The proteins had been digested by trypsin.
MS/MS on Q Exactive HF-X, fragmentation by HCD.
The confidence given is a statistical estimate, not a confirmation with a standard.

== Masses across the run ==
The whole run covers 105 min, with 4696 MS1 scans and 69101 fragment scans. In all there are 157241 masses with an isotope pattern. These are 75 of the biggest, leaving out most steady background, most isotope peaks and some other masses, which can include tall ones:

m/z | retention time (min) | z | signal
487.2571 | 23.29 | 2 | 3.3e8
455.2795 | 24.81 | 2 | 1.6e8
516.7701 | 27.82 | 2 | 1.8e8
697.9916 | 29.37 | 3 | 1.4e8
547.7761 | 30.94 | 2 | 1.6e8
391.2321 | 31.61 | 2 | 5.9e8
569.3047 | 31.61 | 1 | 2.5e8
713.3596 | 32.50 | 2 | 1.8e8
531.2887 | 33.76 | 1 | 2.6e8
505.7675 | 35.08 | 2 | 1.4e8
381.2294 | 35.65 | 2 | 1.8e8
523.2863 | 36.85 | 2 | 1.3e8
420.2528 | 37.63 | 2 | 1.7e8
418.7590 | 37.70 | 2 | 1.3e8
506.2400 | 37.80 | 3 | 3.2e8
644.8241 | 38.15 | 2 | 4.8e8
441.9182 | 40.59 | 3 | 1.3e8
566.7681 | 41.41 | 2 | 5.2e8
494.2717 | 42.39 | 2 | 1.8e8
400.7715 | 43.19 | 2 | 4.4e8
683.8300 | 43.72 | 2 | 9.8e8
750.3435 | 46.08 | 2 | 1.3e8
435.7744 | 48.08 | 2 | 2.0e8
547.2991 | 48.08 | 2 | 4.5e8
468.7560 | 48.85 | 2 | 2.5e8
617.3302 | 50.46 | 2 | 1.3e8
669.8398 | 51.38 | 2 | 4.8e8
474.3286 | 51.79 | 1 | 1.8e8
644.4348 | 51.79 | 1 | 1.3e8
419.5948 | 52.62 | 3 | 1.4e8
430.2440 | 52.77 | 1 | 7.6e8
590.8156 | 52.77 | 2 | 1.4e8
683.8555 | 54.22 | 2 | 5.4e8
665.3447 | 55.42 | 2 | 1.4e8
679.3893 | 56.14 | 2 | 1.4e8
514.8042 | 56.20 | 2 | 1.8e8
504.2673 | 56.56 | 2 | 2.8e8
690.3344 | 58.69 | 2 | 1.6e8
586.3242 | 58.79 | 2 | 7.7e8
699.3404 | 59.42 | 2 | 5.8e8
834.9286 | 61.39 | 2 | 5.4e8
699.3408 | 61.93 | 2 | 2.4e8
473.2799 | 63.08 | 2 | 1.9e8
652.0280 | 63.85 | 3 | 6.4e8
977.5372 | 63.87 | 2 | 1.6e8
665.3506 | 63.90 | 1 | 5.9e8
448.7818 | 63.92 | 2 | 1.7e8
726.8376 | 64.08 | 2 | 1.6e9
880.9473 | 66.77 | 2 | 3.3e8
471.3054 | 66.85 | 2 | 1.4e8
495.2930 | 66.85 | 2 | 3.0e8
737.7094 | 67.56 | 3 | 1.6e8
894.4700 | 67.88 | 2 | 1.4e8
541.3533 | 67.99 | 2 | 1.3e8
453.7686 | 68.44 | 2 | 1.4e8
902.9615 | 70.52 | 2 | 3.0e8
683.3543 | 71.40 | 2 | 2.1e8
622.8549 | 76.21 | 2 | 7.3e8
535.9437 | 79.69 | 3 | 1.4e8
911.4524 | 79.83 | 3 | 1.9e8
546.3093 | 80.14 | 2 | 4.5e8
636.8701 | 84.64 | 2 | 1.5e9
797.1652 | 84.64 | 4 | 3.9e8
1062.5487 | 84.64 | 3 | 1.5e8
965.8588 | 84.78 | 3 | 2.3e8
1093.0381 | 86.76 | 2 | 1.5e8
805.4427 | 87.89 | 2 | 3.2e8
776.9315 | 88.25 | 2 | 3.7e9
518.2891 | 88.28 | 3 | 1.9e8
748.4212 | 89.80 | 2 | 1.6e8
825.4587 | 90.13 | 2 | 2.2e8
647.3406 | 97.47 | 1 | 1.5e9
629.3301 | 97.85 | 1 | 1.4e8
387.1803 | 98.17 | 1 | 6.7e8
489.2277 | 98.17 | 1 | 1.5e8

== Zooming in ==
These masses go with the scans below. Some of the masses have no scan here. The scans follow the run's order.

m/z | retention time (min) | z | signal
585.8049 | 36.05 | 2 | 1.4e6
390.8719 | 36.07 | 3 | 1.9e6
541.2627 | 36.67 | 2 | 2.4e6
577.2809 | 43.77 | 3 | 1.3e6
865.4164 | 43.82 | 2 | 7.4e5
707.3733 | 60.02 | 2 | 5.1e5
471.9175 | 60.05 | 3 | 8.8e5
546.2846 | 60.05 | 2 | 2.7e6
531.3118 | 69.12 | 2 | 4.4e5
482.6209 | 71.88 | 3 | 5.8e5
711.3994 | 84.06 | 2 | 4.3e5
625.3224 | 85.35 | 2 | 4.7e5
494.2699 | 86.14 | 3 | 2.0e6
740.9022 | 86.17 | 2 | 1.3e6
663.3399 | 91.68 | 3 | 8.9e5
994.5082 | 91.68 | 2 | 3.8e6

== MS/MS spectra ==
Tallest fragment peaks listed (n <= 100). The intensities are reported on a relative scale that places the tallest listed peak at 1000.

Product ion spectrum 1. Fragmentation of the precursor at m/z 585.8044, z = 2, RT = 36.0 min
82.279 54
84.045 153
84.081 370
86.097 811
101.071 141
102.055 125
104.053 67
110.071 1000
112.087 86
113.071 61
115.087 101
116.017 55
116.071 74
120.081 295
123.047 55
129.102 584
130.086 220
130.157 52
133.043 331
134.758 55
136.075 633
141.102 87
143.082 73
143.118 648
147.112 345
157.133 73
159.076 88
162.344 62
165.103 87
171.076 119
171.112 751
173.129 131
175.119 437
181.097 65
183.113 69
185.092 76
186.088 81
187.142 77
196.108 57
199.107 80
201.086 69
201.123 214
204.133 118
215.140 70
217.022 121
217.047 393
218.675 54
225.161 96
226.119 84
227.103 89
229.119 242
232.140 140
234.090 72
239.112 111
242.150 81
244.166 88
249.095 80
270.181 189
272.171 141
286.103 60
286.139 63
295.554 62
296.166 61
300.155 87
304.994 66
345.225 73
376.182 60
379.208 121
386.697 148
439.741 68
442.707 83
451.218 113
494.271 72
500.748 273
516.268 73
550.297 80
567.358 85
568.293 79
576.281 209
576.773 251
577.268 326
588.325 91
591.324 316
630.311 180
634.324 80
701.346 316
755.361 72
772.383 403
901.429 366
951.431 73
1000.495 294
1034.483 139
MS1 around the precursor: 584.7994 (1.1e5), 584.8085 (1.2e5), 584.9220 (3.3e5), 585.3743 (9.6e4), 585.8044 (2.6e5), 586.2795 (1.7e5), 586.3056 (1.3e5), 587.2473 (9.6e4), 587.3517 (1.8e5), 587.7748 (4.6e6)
ID: AVVEAANHFGR
Confidence in the match: 99%
Not ruled out: none found
Ions assigned: 84.045 [imm. E-H2O], 102.055 [imm. E], 110.071 [imm. H], 112.087 [imm. R-NH3], 120.081 [imm. F], 143.118 [a2], 171.112 [b2], 175.119 [y1], 232.140 [y2], 270.181 [b3], 300.155 [VEA internal], 379.208 [y3], 386.697 [y7²⁺], 442.707 [y8-NH3²⁺], 451.218 [y8²⁺], 500.748 [y9²⁺], 516.268 [y4], 630.311 [y5], 701.346 [y6], 755.361 [y7-NH3], 772.383 [y7], 901.429 [y8], 1000.495 [y9]

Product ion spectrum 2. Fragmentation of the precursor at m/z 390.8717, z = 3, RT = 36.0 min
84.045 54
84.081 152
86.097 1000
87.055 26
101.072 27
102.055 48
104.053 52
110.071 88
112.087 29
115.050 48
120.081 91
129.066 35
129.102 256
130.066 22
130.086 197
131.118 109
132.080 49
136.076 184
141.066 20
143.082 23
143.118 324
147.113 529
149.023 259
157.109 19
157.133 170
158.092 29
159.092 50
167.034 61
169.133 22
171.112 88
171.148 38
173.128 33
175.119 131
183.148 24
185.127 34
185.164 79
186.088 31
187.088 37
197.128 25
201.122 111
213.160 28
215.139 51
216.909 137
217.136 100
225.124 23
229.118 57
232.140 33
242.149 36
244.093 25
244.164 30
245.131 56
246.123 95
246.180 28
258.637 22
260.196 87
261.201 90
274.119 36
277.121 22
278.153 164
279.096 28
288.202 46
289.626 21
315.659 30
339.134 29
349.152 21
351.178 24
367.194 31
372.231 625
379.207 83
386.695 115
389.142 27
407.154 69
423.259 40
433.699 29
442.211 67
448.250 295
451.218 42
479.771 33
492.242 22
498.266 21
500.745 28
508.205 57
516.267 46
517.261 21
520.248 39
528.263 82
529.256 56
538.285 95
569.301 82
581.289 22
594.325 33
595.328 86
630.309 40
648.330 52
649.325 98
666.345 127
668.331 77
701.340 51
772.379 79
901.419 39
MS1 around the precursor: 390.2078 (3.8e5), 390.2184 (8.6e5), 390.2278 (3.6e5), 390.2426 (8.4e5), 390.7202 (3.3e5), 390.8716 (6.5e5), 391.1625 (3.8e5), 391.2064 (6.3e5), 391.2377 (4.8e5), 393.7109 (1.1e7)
Same neutral mass as scan 1, in a different charge state and at about the same time. Shared peaks include scan 1's y4, y5, y6, y7, y7²⁺, y8, y8²⁺ and y9²⁺.
ID: AVVEAANHFGR
Confidence in the match: 99%
Not ruled out: none found
Ions assigned: 84.045 [imm. E-H2O], 87.055 [imm. N], 102.055 [imm. E], 110.071 [imm. H], 112.087 [imm. R-NH3], 120.081 [imm. F], 143.118 [a2], 157.109 [y1-H2O], 158.092 [y1-NH3], 171.112 [b2], 175.119 [y1], 232.140 [y2], 258.637 [y4²⁺], 315.659 [y5²⁺], 351.178 [y6²⁺], 367.194 [y10³⁺], 379.207 [y3], 386.695 [y7²⁺], 442.211 [y8-H2O²⁺], 451.218 [y8²⁺], 492.242 [y9-NH3²⁺], 500.745 [y9²⁺], 516.267 [y4], 630.309 [y5], 701.340 [y6], 772.379 [y7], 901.419 [y8]

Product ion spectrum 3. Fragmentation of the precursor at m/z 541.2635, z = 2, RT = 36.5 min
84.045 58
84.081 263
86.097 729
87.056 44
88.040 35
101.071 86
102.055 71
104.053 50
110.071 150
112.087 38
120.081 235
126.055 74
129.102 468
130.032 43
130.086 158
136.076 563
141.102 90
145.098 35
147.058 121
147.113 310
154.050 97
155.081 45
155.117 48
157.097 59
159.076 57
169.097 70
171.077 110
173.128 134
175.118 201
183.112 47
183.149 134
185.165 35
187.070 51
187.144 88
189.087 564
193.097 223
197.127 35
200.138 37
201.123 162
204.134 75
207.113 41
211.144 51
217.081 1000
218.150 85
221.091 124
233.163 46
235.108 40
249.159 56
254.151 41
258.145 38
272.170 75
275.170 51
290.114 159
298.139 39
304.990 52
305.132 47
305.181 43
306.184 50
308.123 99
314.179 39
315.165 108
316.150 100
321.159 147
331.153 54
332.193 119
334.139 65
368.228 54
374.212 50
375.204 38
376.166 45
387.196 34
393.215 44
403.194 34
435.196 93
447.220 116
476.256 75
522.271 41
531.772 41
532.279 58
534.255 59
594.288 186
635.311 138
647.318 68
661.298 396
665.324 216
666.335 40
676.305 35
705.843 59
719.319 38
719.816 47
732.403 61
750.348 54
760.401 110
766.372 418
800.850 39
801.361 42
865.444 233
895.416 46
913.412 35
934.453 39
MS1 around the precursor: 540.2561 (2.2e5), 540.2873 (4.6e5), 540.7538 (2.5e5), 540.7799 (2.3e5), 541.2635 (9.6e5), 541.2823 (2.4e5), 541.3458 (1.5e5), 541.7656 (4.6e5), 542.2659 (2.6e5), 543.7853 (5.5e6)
ID: SEVTAFDQGK
Confidence in the match: 99%
Not ruled out: none found
Ions assigned: 84.045 [imm. E-H2O], 84.081 [imm. K-NH3], 88.040 [imm. D], 101.071 [imm. Q], 102.055 [imm. E], 120.081 [imm. F], 129.102 [y1-H2O], 130.086 [y1-NH3], 147.113 [y1], 189.087 [a2], 204.134 [y2], 217.081 [b2], 298.139 [b3-H2O], 315.165 [y3-NH3], 316.150 [b3], 332.193 [y3], 334.139 [AFD internal], 447.220 [y4], 594.288 [y5], 647.318 [y6-H2O], 665.324 [y6], 766.372 [y7], 865.444 [y8]

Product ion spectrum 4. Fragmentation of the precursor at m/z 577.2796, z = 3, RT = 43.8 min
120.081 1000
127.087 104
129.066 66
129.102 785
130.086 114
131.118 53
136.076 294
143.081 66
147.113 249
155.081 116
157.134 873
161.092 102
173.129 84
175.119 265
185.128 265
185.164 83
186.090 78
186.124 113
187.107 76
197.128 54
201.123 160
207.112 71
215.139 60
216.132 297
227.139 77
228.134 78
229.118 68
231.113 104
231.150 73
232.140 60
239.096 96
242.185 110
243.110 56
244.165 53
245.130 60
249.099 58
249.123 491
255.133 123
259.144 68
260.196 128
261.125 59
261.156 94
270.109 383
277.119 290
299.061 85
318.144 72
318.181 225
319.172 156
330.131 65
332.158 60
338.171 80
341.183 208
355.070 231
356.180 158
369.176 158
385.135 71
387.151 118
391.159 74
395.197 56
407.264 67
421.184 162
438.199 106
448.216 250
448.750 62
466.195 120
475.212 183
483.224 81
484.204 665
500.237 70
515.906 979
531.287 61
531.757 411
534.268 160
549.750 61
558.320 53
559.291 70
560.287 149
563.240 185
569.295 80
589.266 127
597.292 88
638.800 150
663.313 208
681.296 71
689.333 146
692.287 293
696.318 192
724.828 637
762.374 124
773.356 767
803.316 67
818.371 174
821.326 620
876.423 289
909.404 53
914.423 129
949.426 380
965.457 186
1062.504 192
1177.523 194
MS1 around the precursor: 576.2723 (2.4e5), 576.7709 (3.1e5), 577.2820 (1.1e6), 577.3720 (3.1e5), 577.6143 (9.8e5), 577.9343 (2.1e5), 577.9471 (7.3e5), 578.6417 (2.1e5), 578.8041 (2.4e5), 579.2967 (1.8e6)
ID: AIPGDVDIKEEDESGR
Confidence in the match: 99%
Not ruled out: none found
Ions assigned: 157.134 [a2], 175.119 [y1], 185.128 [b2], 232.140 [y2], 270.109 [PGD internal], 319.172 [y3], 330.131 [DVD internal], 369.176 [PGDV internal], 387.151 [GDVD internal], 448.216 [y4], 475.212 [y8²⁺], 484.204 [PGDVD internal], 515.906 [y14³⁺], 531.757 [y9²⁺], 563.240 [y5], 589.266 [y10²⁺], 638.800 [y11²⁺], 692.287 [y6], 696.318 [y12²⁺], 724.828 [y13²⁺], 773.356 [y14²⁺], 803.316 [y7-H2O], 821.326 [y7], 949.426 [y8], 1062.504 [y9], 1177.523 [y10]

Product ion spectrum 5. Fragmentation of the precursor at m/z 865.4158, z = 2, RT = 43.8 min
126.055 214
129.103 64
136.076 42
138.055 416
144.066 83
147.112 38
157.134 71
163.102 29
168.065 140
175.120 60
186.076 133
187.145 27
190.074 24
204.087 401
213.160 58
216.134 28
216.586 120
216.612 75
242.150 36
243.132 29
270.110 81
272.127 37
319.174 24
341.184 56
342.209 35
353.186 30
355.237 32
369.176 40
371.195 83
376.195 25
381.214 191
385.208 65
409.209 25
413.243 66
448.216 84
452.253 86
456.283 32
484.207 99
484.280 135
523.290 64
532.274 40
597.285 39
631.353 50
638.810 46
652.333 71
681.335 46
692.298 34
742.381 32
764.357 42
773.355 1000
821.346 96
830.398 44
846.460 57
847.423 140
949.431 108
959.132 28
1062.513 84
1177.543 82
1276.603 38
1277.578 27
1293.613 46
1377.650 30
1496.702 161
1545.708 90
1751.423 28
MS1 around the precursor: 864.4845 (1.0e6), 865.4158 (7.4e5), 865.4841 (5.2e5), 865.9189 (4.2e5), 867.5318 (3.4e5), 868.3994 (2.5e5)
The same neutral mass as scan 4, at another charge and at about the same time. The peaks in common include that scan's y3, y4, y6, y8, y9, y10, y11²⁺ and y14²⁺.
ID: AIPGDVDIKEEDESGR
Confidence in the match: 99%
Not ruled out: none found
Ions assigned: 157.134 [a2], 175.120 [y1], 270.110 [PGD internal], 272.127 [GDV internal], 319.174 [y3], 369.176 [PGDV internal], 448.216 [y4], 456.283 [VDIK internal], 484.207 [PGDVD internal], 638.810 [y11²⁺], 692.298 [y6], 764.357 [y14-H2O²⁺], 773.355 [y14²⁺], 821.346 [y7], 949.431 [y8], 1062.513 [y9], 1177.543 [y10], 1276.603 [y11], 1545.708 [y14]

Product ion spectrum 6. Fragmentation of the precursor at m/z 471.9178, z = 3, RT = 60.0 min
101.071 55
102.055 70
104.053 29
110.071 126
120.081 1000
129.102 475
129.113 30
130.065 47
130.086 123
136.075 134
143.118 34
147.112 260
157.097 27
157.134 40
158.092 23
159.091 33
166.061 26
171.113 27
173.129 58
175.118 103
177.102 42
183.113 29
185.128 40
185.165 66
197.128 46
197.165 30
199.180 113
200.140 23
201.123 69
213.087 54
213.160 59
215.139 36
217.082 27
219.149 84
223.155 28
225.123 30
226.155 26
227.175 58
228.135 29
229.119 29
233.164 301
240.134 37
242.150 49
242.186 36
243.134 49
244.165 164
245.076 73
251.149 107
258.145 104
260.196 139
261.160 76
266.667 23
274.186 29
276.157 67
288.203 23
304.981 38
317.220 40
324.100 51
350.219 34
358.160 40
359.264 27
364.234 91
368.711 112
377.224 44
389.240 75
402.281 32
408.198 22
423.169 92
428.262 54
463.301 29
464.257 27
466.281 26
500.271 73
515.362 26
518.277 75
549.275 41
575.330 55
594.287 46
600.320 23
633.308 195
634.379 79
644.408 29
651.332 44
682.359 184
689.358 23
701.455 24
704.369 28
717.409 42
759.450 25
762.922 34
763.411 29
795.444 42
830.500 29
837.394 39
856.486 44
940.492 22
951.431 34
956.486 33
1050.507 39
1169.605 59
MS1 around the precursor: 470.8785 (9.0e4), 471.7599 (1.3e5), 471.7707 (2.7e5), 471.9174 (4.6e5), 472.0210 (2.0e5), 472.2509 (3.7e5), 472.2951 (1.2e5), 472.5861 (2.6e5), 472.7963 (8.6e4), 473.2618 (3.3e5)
ID: ILHVNGFDELEK
Confidence in the match: 99%
Not ruled out: none found
Ions assigned: 102.055 [imm. E], 110.071 [imm. H], 120.081 [imm. F], 129.102 [y1-H2O], 130.086 [y1-NH3], 147.112 [y1], 199.180 [a2], 227.175 [b2], 258.145 [y2-H2O], 276.157 [y2], 350.219 [LHV internal], 358.160 [DEL internal], 364.234 [b3], 389.240 [y3], 408.198 [HVNG internal], 463.301 [b4], 464.257 [LHVN internal], 500.271 [y4-H2O], 518.277 [y4], 594.287 [y10²⁺], 633.308 [y5], 837.394 [y7], 951.431 [y8], 1050.507 [y9]

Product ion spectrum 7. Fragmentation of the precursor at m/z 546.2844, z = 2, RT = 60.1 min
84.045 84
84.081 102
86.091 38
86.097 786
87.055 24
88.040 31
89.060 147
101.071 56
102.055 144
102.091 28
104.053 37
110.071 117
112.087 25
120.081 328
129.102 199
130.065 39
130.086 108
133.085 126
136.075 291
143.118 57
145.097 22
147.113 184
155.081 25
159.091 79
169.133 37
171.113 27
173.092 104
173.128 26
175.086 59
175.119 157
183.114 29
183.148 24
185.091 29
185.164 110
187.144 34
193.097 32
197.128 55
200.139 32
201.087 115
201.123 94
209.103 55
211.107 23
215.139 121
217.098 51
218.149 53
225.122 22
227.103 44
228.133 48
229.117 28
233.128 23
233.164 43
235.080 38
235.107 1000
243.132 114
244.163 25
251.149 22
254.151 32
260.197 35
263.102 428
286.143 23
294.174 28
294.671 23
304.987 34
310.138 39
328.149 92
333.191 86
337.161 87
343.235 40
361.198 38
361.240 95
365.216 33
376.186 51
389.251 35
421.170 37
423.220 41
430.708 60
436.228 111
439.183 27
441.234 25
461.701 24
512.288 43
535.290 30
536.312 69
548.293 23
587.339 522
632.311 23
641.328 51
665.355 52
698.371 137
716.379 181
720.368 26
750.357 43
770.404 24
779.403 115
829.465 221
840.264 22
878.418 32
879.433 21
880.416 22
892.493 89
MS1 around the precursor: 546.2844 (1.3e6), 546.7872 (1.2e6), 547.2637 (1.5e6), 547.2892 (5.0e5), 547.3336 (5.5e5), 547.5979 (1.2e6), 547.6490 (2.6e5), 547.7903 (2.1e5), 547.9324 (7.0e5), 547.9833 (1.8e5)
ID: DFLEPETIK
Confidence in the match: 99%
Not ruled out: none found
Ions assigned: 84.045 [imm. E-H2O], 84.081 [imm. K-NH3], 86.097 [imm. L/I], 88.040 [a1], 102.055 [imm. E], 120.081 [imm. F], 129.102 [y1-H2O], 130.086 [y1-NH3], 147.113 [y1], 187.144 [TI-CO internal], 197.128 [TI-H2O internal], 215.139 [TI internal], 225.122 [LE-H2O internal], 227.103 [EP internal], 235.107 [a2], 243.132 [LE internal], 260.197 [y2], 263.102 [b2], 294.174 [y5²⁺], 310.138 [PET-H2O internal], 328.149 [PET internal], 343.235 [y3-H2O], 361.240 [y3], 376.186 [b3], 441.234 [PETI internal], 587.339 [y5], 698.371 [y6-H2O], 716.379 [y6], 829.465 [y7]
Likely also present: AHQVVEDGYEFFAK (3+, m/z 547.26): 209.103 [b2], 218.149 [y2], 337.161 [b3], 365.216 [y3], 436.228 [b4], 512.288 [y4], 641.328 [y5]

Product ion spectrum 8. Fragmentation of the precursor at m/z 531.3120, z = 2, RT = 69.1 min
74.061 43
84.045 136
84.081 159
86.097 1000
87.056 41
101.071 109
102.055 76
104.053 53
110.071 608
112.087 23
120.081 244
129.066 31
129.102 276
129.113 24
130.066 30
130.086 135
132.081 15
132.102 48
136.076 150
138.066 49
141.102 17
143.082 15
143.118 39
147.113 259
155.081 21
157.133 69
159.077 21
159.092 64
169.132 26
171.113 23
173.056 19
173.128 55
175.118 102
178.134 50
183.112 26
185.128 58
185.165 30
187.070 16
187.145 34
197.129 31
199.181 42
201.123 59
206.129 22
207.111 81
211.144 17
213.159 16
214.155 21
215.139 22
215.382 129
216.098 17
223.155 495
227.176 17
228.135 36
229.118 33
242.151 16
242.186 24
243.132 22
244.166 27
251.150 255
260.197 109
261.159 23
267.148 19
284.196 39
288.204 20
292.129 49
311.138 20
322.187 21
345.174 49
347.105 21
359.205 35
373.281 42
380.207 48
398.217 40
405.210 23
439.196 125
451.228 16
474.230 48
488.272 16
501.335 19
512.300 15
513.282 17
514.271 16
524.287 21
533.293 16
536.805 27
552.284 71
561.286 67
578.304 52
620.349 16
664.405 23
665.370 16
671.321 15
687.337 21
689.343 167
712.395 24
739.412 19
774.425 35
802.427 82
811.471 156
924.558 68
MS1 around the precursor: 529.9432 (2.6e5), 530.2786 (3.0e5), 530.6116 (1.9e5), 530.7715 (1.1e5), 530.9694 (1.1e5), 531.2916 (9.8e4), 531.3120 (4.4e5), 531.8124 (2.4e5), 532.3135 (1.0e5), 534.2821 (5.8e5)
ID: HIFYQILK
Confidence in the match: 99%
Not ruled out: none found
Ions assigned: 84.045 [imm. Q-NH3], 84.081 [imm. K-NH3], 86.097 [imm. L/I], 101.071 [imm. Q], 110.071 [imm. H], 120.081 [imm. F], 129.102 [y1-H2O], 130.086 [y1-NH3], 136.076 [imm. Y], 147.113 [y1], 199.181 [IL-CO internal], 214.155 [QI-CO internal], 223.155 [a2], 227.176 [IL internal], 242.151 [QI internal], 242.186 [y2-H2O], 251.150 [b2], 260.197 [y2], 261.159 [IF internal], 292.129 [YQ internal], 311.138 [FY internal], 345.174 [b5²⁺], 373.281 [y3], 380.207 [b3-H2O], 398.217 [b3], 405.210 [YQI internal], 439.196 [FYQ internal], 501.335 [y4], 552.284 [IFYQ internal], 561.286 [b4], 664.405 [y5], 671.321 [b5-H2O], 689.343 [b5], 774.425 [a6], 802.427 [b6], 811.471 [y6], 924.558 [y7]

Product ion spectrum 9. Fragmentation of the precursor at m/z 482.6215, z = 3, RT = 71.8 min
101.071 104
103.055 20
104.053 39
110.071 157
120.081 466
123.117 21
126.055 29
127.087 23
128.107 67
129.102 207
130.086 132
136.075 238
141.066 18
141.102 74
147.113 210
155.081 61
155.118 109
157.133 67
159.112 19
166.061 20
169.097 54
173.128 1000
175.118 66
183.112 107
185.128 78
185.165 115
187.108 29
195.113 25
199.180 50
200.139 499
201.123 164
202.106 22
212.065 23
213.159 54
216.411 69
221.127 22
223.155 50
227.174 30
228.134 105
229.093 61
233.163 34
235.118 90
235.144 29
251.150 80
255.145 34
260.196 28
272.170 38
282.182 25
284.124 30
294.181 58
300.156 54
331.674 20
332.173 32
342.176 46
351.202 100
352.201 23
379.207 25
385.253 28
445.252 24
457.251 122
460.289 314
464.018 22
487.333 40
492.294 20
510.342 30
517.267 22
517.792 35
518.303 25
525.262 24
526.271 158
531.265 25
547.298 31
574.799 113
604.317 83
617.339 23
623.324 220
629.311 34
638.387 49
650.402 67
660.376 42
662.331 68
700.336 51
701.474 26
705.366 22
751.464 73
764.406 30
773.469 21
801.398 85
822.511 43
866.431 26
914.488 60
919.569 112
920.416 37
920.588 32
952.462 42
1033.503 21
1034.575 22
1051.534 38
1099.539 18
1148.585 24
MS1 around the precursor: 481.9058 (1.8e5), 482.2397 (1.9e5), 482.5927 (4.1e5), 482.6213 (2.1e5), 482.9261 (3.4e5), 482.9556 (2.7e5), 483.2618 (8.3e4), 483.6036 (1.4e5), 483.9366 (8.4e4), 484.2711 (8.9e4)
ID: NILADPAIQHLIK
Confidence in the match: 85%
Not ruled out: none found
Ions assigned: 101.071 [imm. Q], 110.071 [imm. H], 129.102 [y1-H2O], 130.086 [y1-NH3], 147.113 [y1], 200.139 [a2], 228.134 [b2], 260.196 [y2], 282.182 [PAI internal], 284.124 [ADP internal], 300.156 [LAD internal], 379.207 [IQH internal], 460.289 [y8²⁺], 492.294 [IQHL internal], 510.342 [y4], 547.298 [PAIQH internal], 822.511 [y7], 919.569 [y8]

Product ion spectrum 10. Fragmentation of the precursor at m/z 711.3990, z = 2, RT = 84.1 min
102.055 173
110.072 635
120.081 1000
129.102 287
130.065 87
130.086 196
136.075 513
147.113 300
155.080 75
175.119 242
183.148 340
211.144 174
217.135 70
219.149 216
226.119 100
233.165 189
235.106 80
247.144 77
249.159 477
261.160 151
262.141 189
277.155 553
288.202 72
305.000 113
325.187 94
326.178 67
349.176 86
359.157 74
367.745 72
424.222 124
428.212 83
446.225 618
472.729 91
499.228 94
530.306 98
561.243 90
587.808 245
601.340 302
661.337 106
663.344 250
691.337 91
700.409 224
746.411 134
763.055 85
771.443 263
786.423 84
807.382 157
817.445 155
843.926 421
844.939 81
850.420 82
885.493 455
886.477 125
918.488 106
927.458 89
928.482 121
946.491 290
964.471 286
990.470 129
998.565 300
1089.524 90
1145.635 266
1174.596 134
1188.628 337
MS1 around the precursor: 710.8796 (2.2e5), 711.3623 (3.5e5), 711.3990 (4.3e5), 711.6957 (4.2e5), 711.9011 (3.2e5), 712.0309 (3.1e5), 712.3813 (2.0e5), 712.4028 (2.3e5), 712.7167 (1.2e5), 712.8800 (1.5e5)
ID: YLFLNAVANQLR
Confidence in the match: 99%
Not ruled out: none found
Ions assigned: 120.081 [imm. F], 136.075 [imm. Y], 175.119 [y1], 249.159 [a2], 277.155 [b2], 288.202 [y2], 424.222 [b3], 530.306 [y4], 601.340 [y5], 700.409 [y6], 771.443 [y7], 885.493 [y8], 998.565 [y9], 1145.635 [y10]

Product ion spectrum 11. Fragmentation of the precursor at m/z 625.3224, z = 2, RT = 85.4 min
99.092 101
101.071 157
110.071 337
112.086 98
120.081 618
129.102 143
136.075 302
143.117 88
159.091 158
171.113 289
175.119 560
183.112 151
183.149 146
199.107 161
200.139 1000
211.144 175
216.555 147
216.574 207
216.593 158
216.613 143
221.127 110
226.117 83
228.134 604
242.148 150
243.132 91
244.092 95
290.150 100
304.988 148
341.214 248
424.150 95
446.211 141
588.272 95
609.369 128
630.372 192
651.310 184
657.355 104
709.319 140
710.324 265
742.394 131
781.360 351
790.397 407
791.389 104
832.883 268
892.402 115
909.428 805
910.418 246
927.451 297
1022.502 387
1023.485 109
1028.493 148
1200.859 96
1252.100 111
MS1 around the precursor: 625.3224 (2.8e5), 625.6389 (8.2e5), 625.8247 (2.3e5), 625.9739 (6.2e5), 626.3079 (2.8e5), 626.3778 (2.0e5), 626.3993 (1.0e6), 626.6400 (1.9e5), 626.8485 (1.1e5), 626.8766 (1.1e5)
ID: NLIQAFLC(cam)DR
Confidence in the match: 99%
Not ruled out: none found
Ions assigned: 101.071 [imm. Q], 112.086 [imm. R-NH3], 120.081 [imm. F], 175.119 [y1], 200.139 [a2], 228.134 [b2], 242.148 [IQ internal], 290.150 [y2], 341.214 [b3], 446.211 [y7-H2O²⁺], 710.324 [y5], 781.360 [y6], 892.402 [y7-NH3], 909.428 [y7], 1022.502 [y8]

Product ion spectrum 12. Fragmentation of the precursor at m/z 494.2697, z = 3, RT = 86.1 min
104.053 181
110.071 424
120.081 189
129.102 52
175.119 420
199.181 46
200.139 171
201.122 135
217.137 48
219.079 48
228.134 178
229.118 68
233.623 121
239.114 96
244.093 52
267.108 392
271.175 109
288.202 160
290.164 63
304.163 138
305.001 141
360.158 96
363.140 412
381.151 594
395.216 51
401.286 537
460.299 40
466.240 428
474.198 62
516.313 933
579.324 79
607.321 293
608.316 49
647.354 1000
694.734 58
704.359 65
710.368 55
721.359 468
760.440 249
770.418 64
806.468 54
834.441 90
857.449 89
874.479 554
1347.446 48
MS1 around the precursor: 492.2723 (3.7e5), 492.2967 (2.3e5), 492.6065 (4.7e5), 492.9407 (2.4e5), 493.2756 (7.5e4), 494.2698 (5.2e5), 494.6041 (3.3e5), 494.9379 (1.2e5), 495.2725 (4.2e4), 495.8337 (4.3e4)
ID: HENIINIMDIIR
Confidence in the match: 99%
Not ruled out: none found
Ions assigned: 104.053 [imm. M], 110.071 [imm. H], 175.119 [y1], 200.139 [NI-CO internal], 201.122 [DI-CO internal], 228.134 [NI internal], 229.118 [DI internal], 239.114 [a2], 244.093 [EN internal], 267.108 [b2], 271.175 [y2-NH3], 288.202 [y2], 304.163 [b5²⁺], 360.158 [IMD internal], 363.140 [b3-H2O], 381.151 [b3], 401.286 [y3], 474.198 [NIMD internal], 516.313 [y4], 579.324 [a5], 607.321 [b5], 647.354 [y5], 721.359 [b6], 760.440 [y6], 834.441 [b7], 857.449 [y7-NH3], 874.479 [y7]

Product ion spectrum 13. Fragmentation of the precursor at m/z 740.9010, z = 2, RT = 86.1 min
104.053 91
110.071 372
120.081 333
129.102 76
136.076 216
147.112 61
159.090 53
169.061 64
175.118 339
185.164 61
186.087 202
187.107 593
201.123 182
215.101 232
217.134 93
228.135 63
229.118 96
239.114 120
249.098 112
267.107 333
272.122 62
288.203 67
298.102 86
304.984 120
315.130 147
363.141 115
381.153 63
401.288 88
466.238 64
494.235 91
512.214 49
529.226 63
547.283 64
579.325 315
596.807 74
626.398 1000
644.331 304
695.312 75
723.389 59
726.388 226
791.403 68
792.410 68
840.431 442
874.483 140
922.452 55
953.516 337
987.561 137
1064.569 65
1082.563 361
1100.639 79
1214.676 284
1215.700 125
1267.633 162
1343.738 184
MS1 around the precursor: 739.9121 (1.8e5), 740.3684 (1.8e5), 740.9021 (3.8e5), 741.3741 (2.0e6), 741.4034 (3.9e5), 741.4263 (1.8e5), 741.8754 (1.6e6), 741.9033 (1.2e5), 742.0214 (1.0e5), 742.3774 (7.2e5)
The same neutral mass as scan 12, at another charge and at about the same time. The peaks in common include scan 12's b2, b3, y1, y2, y3 and y7.
ID: HENIINIMDIIR
Confidence in the match: 99%
Not ruled out: none found
Ions assigned: 104.053 [imm. M], 110.071 [imm. H], 175.118 [y1], 239.114 [a2], 249.098 [b2-H2O], 267.107 [b2], 288.203 [y2], 363.141 [b3-H2O], 381.153 [b3], 401.288 [y3], 466.238 [a4], 494.235 [b4], 874.483 [y7], 987.561 [y8], 1100.639 [y9], 1214.676 [y10], 1343.738 [y11]

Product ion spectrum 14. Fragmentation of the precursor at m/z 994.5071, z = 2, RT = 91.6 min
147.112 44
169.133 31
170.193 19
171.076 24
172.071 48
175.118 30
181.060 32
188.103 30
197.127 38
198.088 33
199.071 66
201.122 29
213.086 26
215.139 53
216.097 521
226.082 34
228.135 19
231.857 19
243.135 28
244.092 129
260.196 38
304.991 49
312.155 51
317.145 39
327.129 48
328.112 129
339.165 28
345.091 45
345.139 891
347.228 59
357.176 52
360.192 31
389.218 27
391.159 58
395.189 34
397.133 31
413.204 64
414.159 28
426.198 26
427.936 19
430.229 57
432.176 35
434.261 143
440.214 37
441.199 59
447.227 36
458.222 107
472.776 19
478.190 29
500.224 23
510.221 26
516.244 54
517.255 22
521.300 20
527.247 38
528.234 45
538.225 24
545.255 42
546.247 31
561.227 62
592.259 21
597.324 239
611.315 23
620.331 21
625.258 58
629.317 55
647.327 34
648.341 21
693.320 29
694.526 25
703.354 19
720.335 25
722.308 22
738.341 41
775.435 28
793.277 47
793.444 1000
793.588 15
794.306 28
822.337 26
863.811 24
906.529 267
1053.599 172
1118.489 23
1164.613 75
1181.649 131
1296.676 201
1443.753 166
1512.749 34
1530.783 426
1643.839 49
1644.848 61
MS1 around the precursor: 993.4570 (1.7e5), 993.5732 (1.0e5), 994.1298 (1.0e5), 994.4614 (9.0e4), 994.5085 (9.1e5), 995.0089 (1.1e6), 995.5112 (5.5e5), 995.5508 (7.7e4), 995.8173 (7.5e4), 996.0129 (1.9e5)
ID: TNEISFDQFLPVYSSLK
Confidence in the match: 99%
Not ruled out: none found
Ions assigned: 147.112 [y1], 169.133 [PV-CO internal], 188.103 [a2], 197.127 [PV internal], 198.088 [b2-H2O], 199.071 [b2-NH3], 201.122 [IS internal], 215.139 [EI-CO internal], 216.097 [b2], 226.082 [NE-H2O internal], 243.135 [EI internal], 244.092 [NE internal], 260.196 [y2], 317.145 [a3], 327.129 [b3-H2O], 328.112 [b3-NH3], 339.165 [NEI-H2O internal], 345.139 [b3], 347.228 [y3], 357.176 [NEI internal], 360.192 [PVY internal], 389.218 [QFL internal], 391.159 [FDQ internal], 430.229 [a4], 434.261 [y4], 440.214 [b4-H2O], 441.199 [b4-NH3], 458.222 [b4], 478.190 [SFDQ internal], 527.247 [b5-H2O], 528.234 [b5-NH3], 538.225 [FDQF internal], 545.255 [b5], 597.324 [y5], 775.435 [y7-H2O], 793.444 [y7], 906.529 [y8], 1053.599 [y9], 1164.613 [y10-NH3], 1181.649 [y10], 1296.676 [y11], 1443.753 [y12], 1512.749 [y13-H2O], 1530.783 [y13]

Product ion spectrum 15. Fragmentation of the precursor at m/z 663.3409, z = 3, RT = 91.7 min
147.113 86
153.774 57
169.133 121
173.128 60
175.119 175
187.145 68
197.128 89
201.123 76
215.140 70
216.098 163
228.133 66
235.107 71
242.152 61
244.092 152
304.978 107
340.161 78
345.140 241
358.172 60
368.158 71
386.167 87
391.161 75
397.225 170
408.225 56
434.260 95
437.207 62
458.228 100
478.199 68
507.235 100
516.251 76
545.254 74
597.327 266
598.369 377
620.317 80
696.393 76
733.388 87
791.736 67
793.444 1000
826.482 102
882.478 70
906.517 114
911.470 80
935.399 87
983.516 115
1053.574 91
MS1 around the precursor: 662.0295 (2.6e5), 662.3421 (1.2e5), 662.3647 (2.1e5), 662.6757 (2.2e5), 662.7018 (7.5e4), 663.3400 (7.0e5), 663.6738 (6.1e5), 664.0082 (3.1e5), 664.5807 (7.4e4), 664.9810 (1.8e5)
Same neutral mass as scan 14, at another charge and at about the same time. Shared peaks include scan 14's b3, b4, b5, y1, y4, y5, y7 and y8.
ID: TNEISFDQFLPVYSSLK
Confidence in the match: 99%
Not ruled out: none found
Ions assigned: 147.113 [y1], 169.133 [PV-CO internal], 173.128 [IS-CO internal], 197.128 [PV internal], 201.123 [IS internal], 216.098 [b2], 235.107 [SF internal], 244.092 [NE internal], 345.140 [b3], 391.161 [FDQ internal], 397.225 [y7²⁺], 434.260 [y4], 458.228 [b4], 545.254 [b5], 597.327 [y5], 696.393 [y6], 793.444 [y7], 906.517 [y8], 935.399 [b8]

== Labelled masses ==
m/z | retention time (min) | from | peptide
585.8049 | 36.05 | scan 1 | AVVEAANHFGR
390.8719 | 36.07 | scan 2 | AVVEAANHFGR
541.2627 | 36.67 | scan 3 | SEVTAFDQGK
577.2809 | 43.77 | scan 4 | AIPGDVDIKEEDESGR
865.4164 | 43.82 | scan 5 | AIPGDVDIKEEDESGR
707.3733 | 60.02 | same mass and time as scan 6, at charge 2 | ILHVNGFDELEK
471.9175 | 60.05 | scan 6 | ILHVNGFDELEK
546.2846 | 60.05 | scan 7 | DFLEPETIK
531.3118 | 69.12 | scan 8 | HIFYQILK
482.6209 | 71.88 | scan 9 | NILADPAIQHLIK
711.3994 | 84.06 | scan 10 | YLFLNAVANQLR
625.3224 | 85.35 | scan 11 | NLIQAFLC(cam)DR
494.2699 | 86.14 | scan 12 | HENIINIMDIIR
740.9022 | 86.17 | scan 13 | HENIINIMDIIR
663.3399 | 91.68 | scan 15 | TNEISFDQFLPVYSSLK
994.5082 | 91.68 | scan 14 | TNEISFDQFLPVYSSLK